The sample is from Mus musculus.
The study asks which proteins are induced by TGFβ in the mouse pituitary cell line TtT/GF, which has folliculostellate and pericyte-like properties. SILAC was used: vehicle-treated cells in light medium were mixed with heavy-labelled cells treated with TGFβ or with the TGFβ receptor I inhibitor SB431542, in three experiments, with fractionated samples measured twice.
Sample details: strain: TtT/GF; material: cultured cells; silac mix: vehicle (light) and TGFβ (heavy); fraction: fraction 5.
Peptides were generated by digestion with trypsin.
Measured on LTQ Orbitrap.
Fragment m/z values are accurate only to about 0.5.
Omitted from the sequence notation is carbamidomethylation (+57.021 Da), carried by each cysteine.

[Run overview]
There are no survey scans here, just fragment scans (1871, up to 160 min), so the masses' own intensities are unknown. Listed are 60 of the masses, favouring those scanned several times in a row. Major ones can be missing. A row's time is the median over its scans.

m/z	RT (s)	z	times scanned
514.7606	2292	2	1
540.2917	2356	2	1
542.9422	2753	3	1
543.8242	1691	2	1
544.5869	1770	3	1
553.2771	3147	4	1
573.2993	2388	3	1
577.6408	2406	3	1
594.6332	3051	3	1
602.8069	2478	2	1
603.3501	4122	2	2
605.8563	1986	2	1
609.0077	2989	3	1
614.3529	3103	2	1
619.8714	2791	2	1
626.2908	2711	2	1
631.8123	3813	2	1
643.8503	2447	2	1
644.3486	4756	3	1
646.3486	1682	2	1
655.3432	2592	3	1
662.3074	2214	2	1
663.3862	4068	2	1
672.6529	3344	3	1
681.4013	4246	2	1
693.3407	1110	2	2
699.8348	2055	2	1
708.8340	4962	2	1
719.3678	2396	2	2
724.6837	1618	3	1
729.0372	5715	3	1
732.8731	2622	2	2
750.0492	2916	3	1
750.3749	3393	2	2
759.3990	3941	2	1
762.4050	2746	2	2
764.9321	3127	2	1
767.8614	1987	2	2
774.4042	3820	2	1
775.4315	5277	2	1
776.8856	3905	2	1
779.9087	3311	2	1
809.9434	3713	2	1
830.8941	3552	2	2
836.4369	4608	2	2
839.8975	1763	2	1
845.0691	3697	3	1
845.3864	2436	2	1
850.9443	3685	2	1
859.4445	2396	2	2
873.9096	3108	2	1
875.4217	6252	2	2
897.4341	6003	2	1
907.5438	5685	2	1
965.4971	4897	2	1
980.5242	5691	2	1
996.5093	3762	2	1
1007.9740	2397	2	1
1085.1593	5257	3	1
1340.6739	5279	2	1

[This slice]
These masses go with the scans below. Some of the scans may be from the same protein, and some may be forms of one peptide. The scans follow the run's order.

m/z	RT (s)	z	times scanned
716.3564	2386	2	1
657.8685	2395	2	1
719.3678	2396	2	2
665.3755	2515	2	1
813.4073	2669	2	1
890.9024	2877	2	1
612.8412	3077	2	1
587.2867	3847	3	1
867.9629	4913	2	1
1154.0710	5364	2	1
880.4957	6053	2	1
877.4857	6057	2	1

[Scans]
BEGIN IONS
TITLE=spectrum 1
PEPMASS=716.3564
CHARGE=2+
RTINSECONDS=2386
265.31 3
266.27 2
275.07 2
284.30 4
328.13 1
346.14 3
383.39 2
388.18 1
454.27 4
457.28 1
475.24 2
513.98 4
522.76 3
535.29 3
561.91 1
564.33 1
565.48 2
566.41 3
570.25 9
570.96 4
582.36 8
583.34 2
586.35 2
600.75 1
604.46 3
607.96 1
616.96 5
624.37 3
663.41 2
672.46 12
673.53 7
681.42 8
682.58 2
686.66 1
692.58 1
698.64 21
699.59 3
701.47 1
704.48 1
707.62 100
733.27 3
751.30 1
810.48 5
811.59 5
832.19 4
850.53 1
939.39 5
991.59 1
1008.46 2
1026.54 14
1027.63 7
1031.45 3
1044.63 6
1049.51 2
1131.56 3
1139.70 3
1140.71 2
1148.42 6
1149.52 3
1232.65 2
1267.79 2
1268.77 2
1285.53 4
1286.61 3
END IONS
Best match: EYLSEEVQAVHK
Assignment confidence: 0.99
Fragment ions:
y2 284.30
y4 454.27
y5 582.36
y6 681.42
y7 810.48
y9 1026.54
y9^2 513.98
y10 1139.70
y10^2 570.25
b6 751.30
b9 1049.51
b10 1148.42
b11 1285.53
y9-H2O 1008.46
b6-H2O 733.27
b9-H2O 1031.45
b10-NH3 1131.56
precursor-H2O^2 707.62
y5 iso1 583.34
y6 iso1 682.58
y9 iso1 1027.63
y10 iso1 1140.71
b10 iso1 1149.52
b11 iso1 1286.61

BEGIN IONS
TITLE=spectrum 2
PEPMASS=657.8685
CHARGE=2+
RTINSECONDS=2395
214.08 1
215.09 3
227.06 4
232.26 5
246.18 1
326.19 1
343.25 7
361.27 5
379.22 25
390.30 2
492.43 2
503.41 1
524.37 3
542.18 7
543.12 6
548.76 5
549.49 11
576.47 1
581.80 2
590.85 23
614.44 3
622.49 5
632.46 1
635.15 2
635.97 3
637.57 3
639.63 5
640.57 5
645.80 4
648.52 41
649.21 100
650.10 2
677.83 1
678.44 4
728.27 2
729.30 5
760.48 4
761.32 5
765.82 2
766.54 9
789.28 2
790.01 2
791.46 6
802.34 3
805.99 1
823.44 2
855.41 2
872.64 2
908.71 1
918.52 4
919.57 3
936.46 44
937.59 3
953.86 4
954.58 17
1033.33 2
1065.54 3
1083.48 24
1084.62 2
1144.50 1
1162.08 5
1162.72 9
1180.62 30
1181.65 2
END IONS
Best match: K(+6)PEYLEGLPEK(+6)
Assignment confidence: 0.99
Fragment ions:
y3 379.22
y4 492.43
y5 549.49
y6 678.44
y7 791.46
y8 954.58
y9 1083.48
y10 1180.62
y10^2 590.85
b2 232.26
b4 524.37
b5 637.57
b6 766.54
b7 823.44
b8 936.46
b10 1162.72
y9-H2O 1065.54
b2-NH3 215.09
b3-H2O 343.25
b8-H2O 918.52
precursor-H2O^2 649.21
y9 iso1 1084.62
y10 iso1 1181.65

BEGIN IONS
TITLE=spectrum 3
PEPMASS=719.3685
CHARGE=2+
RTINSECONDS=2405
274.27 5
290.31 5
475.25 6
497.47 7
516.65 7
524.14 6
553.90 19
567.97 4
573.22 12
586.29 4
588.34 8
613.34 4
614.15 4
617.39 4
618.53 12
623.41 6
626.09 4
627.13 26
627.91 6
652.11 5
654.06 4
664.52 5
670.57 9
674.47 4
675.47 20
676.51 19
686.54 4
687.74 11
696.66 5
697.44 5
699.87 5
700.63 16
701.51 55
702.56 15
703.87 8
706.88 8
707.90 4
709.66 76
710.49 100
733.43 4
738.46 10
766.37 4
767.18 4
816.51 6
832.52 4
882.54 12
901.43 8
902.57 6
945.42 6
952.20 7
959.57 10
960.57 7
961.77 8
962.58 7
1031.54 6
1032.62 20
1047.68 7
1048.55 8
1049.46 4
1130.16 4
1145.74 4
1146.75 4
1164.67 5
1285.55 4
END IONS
Against scan 1, this peptide measures about 6.02 Da heavier. Recurring here: scan 1's b11. Shifted by that mass: that scan's y2 to 290.31, y5 to 588.34, y6 to 687.74, y7 to 816.51, y9 to 1032.62.
Best match: EYLSEEVQAVHK(+6)
Assignment confidence: 0.99
Fragment ions:
y2 290.31
y5 588.34
y6 687.74
y7 816.51
y8 945.42
y9 1032.62
y10 1145.74
y10^2 573.22
b11 1285.55
y6-NH3 670.57
b4-H2O 475.25
b6-H2O 733.43
b7-H2O 832.52
b9-H2O 1031.54
precursor-H2O^2 710.49

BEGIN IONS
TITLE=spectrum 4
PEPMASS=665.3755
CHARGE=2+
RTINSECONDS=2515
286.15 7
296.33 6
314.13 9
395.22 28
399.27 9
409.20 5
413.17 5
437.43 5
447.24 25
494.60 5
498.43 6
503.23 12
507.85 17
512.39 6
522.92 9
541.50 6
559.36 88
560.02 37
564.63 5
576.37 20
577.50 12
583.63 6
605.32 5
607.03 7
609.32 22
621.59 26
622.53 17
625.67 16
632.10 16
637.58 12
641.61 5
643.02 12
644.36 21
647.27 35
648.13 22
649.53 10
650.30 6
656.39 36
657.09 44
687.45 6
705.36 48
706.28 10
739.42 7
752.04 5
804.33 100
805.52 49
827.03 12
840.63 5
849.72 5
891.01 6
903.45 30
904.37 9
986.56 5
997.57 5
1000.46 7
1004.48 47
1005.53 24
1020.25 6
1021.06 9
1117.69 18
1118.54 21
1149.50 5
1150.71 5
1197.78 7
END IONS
Best match: IVITVVEEHER(+6)
Assignment confidence: 0.99
Fragment ions:
y3 447.24
y4 576.37
y5 705.36
y6 804.33
y7 903.45
y8 1004.48
y9 1117.69
y9^2 559.36
b6 625.67
b10 1149.50
y5-H2O 687.45
y8-H2O 986.56
b4-H2O 409.20
a4 399.27
a5 498.43
precursor-H2O^2 656.39
y5 iso1 706.28
y6 iso1 805.52
y7 iso1 904.37
y8 iso1 1005.53

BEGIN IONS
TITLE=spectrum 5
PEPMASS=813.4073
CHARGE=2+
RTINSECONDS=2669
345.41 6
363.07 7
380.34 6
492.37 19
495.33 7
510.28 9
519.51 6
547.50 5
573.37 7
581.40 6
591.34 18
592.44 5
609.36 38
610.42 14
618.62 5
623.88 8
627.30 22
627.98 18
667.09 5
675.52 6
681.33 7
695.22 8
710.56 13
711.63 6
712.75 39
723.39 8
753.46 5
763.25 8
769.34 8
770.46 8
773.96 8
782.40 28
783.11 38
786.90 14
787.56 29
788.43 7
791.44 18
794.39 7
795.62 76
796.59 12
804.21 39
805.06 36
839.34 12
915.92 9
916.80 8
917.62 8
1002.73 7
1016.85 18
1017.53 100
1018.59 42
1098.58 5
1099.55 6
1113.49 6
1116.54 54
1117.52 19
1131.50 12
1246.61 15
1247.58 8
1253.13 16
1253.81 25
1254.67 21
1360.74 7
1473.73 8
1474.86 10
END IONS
Best match: TTGLHVTEYEDNLK(+6)
Assignment confidence: 0.99
Fragment ions:
y3 380.34
y4 495.33
y6 787.56
y8 1017.53
y9 1116.54
y10 1253.81
y10^2 627.30
y12^2 712.75
y13^2 763.25
b5 510.28
b6 609.36
b7 710.56
b8 839.34
b9 1002.73
b10 1131.50
b11 1246.61
b12 1360.74
b13 1473.73
y6-H2O 769.34
y6-NH3 770.46
y9-H2O 1098.58
y9-NH3 1099.55
b5-H2O 492.37
b6-H2O 591.34
b10-H2O 1113.49
a4 345.41
a6 581.40
precursor-H2O^2 804.21
b6-H2O iso1 592.44
b6 iso1 610.42
b7 iso1 711.63
y6 iso1 788.43
y8 iso1 1018.59
y9 iso1 1117.52
b11 iso1 1247.58
y10 iso1 1254.67

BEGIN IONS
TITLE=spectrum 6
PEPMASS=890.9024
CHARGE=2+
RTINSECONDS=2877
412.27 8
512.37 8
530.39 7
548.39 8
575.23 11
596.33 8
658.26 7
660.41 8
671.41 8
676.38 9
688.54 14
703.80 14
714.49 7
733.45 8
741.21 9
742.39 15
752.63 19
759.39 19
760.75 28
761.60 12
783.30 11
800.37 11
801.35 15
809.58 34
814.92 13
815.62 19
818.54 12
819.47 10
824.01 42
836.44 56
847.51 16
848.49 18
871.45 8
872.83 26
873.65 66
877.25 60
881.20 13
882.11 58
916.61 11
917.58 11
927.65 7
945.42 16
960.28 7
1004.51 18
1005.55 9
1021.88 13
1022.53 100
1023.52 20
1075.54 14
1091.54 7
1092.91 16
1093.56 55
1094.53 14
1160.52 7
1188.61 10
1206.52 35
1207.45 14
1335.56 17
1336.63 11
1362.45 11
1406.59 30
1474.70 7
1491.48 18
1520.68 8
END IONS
Best match: YPNAELAWCQEEHK(+6)
Assignment confidence: 0.99
Fragment ions:
y4 548.39
y5 676.38
y6 836.44
y7 1022.53
y8 1093.56
y9 1206.52
y10 1335.56
y11 1406.59
y11^2 703.80
y12 1520.68
y12^2 760.75
y13^2 809.58
b5 575.23
b7 759.39
b8 945.42
b11 1362.45
b12 1491.48
b13^2 814.92
y4-H2O 530.39
y5-H2O 658.26
b6-NH3 671.41
b7-NH3 742.39
b12-NH3 1474.70
a6 660.41
precursor-H2O^2 882.11
y7 iso1 1023.52
y8 iso1 1094.53
y9 iso1 1207.45
y10 iso1 1336.63

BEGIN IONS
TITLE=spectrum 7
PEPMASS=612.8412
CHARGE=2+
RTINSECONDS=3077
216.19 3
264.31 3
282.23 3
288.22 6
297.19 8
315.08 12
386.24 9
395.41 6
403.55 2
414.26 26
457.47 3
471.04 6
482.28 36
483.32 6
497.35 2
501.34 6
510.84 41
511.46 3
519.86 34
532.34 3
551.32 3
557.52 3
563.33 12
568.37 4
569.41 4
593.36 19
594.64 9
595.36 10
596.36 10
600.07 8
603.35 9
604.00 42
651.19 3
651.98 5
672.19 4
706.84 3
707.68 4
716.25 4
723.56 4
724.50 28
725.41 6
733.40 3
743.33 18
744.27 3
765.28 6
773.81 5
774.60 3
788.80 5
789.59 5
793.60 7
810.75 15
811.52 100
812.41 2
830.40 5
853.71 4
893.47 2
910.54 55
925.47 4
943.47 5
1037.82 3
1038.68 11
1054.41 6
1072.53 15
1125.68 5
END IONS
Best match: VSQVSLESLEK(+6)
Assignment confidence: 0.99
Fragment ions:
y2 282.23
y3 395.41
y4 482.28
y6 724.50
y7 811.52
y8 910.54
y9 1038.68
y9^2 519.86
y10 1125.68
y10^2 563.33
b3 315.08
b4 414.26
b5 501.34
b7 743.33
b8 830.40
b9 943.47
b10 1072.53
y5-H2O 593.36
y7-H2O 793.60
y8-NH3 893.47
y9-H2O^2 510.84
b3-H2O 297.19
b6-H2O 596.36
b9-H2O 925.47
b10-H2O 1054.41
a4 386.24
precursor-H2O^2 604.00
b7 iso1 744.27

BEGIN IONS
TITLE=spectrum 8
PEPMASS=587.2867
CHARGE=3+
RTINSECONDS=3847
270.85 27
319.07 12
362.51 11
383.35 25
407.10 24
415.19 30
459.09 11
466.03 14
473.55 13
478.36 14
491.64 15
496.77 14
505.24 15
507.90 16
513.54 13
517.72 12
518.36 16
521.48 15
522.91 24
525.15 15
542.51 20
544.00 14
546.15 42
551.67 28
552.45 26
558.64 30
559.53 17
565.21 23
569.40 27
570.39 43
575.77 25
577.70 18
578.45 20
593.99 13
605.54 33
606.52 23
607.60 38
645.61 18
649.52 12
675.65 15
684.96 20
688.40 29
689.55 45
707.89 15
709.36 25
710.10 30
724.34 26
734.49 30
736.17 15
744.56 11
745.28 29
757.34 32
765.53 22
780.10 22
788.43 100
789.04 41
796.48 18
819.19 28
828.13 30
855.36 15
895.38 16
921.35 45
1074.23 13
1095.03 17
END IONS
Best match: SPSAEDVAGVLESYHAK
Assignment confidence: 0.85
Runners-up: none of these - 0.15
Fragment ions:
y4 518.36
y5 605.54
y6 734.49
y13^2 709.36
y14^2 745.28
y15^2 788.43
y16^3 558.64
b8 757.34
b6-H2O or b12-H2O^2 569.40
b12^2 or y11-H2O^2 578.45

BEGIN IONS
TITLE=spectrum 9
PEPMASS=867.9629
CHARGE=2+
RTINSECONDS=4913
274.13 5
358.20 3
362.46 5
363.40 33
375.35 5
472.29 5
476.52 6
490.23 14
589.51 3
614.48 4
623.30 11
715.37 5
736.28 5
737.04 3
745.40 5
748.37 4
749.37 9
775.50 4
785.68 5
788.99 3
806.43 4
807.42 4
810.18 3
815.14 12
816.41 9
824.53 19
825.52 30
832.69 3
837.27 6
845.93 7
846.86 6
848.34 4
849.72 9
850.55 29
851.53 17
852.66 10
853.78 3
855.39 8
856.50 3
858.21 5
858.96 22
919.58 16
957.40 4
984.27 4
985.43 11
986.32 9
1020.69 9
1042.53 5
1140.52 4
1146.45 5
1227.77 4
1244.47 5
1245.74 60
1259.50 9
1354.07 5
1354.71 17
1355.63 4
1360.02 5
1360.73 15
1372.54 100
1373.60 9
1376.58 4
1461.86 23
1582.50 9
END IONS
Best match: CITDPQTGLCLLPLK(+6)
Assignment confidence: 0.99
Fragment ions:
y3 363.40
y4 476.52
y5 589.51
y6 749.37
y8 919.58
y9 1020.69
y11 1245.74
y11^2 623.30
y12 1360.73
y13 1461.86
b2 274.13
b3 375.35
b4 490.23
b6 715.37
b7 816.41
b10 1146.45
b11 1259.50
b12 1372.54
y11-H2O 1227.77
b4-H2O 472.29
b8-H2O 855.39
b12-H2O 1354.71
precursor-H2O^2 858.96
b12 iso1 1373.60

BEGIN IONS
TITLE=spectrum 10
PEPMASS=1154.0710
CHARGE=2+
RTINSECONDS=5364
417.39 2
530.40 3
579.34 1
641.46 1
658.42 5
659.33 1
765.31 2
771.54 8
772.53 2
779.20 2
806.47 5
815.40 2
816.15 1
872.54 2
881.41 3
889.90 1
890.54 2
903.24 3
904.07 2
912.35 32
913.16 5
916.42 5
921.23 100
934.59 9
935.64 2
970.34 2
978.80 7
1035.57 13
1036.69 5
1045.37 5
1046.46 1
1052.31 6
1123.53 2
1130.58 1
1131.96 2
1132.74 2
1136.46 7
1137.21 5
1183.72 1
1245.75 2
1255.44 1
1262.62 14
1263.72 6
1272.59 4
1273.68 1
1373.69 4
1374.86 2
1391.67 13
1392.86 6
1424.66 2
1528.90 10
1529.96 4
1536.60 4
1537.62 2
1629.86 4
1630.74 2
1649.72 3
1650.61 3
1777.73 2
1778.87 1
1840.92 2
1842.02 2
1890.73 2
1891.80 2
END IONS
Best match: GFFDPNTHENLTYLQLLER
Assignment confidence: 0.99
Fragment ions:
y3 417.39
y4 530.40
y5 658.42
y6 771.54
y7 934.59
y8 1035.57
y10 1262.62
y11 1391.67
y12 1528.90
y13 1629.86
y15 1840.92
y15^2 921.23
y16^2 978.80
y17^2 1052.31
b8 916.42
b9 1045.37
b11 1272.59
b13 1536.60
b14 1649.72
y13-H2O^2 806.47
y15-H2O^2 912.35
y5 iso1 659.33
y6 iso1 772.53
y7 iso1 935.64
y8 iso1 1036.69
b9 iso1 1046.46
y10 iso1 1263.72
b11 iso1 1273.68
y11 iso1 1392.86
y12 iso1 1529.96
b13 iso1 1537.62
y13 iso1 1630.74
b14 iso1 1650.61
y15 iso1 1842.02

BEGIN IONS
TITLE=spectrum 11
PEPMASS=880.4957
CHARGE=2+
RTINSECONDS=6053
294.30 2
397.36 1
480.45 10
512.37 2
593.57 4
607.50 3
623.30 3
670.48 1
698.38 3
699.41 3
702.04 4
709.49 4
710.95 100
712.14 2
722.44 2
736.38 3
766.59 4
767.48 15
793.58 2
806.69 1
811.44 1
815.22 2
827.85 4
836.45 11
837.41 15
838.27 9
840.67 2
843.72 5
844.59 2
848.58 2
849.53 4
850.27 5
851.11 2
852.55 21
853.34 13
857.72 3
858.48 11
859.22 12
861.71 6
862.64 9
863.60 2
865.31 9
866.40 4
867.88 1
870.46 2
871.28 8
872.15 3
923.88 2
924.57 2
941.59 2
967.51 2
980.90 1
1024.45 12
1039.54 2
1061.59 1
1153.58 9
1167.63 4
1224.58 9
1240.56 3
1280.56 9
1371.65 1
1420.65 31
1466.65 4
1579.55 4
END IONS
Best match: LLIPVAEGMNEIWLR(+6)
Assignment confidence: 0.99
Fragment ions:
y3 480.45
y4 593.57
y5 722.44
y6 836.45
y7 967.51
y8 1024.45
y9 1153.58
y10 1224.58
y12 1420.65
y12^2 710.95
y13^2 767.48
b6 607.50
b7 736.38
b8 793.58
b9 924.57
b11 1167.63
b12 1280.56
b13 1466.65

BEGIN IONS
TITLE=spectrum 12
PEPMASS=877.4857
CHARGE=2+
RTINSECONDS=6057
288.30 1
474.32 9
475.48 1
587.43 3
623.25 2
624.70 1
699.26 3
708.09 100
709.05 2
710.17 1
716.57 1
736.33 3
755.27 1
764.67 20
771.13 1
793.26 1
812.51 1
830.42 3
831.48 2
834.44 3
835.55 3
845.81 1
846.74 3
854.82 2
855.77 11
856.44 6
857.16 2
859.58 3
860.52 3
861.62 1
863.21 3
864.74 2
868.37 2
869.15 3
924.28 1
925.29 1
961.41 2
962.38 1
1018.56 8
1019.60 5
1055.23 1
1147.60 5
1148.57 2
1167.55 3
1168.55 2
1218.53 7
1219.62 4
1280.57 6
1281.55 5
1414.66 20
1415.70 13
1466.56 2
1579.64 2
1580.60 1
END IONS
Compared with scan 11, this peptide measures about 6.02 Da lighter. The peaks in common include that scan's b7, b11, b12 and b13. Moved by the same mass: that scan's y3 to 474.32, y4 to 587.43, y6 to 830.42, y8 to 1018.56, y9 to 1147.60.
Best match: LLIPVAEGMNEIWLR
Assignment confidence: 0.99
Fragment ions:
y3 474.32
y4 587.43
y6 830.42
y8 1018.56
y9 1147.60
y10 1218.53
y12 1414.66
y12^2 708.09
y13^2 764.67
b7 736.33
b11 1167.55
b12 1280.57
b13 1466.56
y3 iso1 475.48
y6 iso1 831.48
y8 iso1 1019.60
y9 iso1 1148.57
b11 iso1 1168.55
y10 iso1 1219.62
b12 iso1 1281.55
y12 iso1 1415.70

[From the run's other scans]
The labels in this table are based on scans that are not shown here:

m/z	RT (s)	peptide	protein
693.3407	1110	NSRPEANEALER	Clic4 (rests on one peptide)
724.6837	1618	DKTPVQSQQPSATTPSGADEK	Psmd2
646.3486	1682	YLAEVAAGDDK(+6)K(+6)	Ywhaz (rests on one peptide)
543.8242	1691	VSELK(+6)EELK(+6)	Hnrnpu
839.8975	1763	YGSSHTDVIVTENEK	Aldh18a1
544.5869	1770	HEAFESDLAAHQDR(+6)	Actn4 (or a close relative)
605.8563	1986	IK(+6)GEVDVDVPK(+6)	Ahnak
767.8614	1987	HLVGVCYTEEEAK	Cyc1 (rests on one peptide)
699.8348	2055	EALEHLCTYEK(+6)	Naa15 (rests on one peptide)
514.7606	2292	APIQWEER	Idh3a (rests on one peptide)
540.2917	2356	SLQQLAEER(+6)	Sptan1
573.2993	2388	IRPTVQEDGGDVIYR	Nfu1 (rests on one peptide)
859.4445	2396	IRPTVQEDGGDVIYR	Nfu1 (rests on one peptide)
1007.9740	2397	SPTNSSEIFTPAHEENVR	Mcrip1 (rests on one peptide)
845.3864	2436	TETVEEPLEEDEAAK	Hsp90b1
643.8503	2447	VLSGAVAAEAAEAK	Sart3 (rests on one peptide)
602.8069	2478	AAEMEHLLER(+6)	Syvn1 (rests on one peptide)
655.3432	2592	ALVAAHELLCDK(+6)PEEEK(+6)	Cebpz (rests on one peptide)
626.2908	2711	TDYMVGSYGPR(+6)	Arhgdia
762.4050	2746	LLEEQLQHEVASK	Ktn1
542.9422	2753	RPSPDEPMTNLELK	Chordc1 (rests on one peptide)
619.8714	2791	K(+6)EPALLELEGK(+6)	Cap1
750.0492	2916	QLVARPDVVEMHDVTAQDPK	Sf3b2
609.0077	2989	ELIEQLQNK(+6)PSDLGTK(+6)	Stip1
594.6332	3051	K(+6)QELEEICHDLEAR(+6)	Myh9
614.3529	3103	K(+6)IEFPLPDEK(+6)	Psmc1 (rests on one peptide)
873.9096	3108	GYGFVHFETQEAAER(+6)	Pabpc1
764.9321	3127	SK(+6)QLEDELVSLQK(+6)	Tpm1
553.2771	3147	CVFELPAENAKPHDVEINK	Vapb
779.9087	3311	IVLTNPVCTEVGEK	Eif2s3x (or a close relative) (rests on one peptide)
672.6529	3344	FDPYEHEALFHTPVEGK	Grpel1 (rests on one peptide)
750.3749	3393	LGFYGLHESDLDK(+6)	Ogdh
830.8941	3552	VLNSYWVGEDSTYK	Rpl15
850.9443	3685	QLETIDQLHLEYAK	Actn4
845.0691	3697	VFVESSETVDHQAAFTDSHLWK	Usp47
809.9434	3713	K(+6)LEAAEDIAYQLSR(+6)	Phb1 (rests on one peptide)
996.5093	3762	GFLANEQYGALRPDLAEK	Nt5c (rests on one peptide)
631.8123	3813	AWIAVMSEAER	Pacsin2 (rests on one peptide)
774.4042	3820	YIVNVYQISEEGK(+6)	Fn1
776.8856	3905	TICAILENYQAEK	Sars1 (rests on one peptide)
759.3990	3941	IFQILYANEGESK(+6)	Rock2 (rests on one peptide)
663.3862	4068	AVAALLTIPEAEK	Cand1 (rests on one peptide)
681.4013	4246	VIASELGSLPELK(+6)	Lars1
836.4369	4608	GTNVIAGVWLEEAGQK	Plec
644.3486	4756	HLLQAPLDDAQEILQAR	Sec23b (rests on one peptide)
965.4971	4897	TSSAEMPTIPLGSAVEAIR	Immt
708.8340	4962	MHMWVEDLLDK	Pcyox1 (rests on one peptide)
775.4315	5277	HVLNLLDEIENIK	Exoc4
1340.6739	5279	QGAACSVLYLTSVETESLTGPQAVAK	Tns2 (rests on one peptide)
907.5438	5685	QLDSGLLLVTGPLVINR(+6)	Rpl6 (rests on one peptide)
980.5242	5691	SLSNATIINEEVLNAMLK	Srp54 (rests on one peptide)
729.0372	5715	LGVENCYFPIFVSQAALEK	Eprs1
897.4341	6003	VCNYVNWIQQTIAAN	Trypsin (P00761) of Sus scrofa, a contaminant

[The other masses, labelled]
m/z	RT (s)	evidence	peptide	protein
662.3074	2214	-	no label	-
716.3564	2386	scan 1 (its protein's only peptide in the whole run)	EYLSEEVQAVHK	Usp39 (rests on one peptide)
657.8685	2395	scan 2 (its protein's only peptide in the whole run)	K(+6)PEYLEGLPEK(+6)	Gstm2 (rests on one peptide)
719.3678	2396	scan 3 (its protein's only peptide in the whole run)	EYLSEEVQAVHK(+6)	Usp39 (rests on one peptide)
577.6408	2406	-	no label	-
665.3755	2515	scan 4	IVITVVEEHER(+6)	Plec
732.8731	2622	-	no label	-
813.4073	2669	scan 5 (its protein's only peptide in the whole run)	TTGLHVTEYEDNLK(+6)	Etfdh (rests on one peptide)
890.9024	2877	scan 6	YPNAELAWCQEEHK(+6)	Ogdh
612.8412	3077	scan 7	VSQVSLESLEK(+6)	Nes
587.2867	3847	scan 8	SPSAEDVAGVLESYHAK	Hibch
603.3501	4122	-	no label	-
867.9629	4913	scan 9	CITDPQTGLCLLPLK(+6)	Plec
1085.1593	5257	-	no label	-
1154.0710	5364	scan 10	GFFDPNTHENLTYLQLLER	Plec (or a close relative)
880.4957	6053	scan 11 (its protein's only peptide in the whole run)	LLIPVAEGMNEIWLR(+6)	Fermt2 (rests on one peptide)
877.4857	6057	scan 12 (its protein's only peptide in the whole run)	LLIPVAEGMNEIWLR	Fermt2 (rests on one peptide)
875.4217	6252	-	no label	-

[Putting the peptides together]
- Scans 4, 9 and 10: 3 peptides of Plectin (Plec, Q9QXS1). These scans cover residues 2996-3014, 3102-3112 and 4252-4266 of its 4691 residues. 1 of the peptides could also come from a close relative.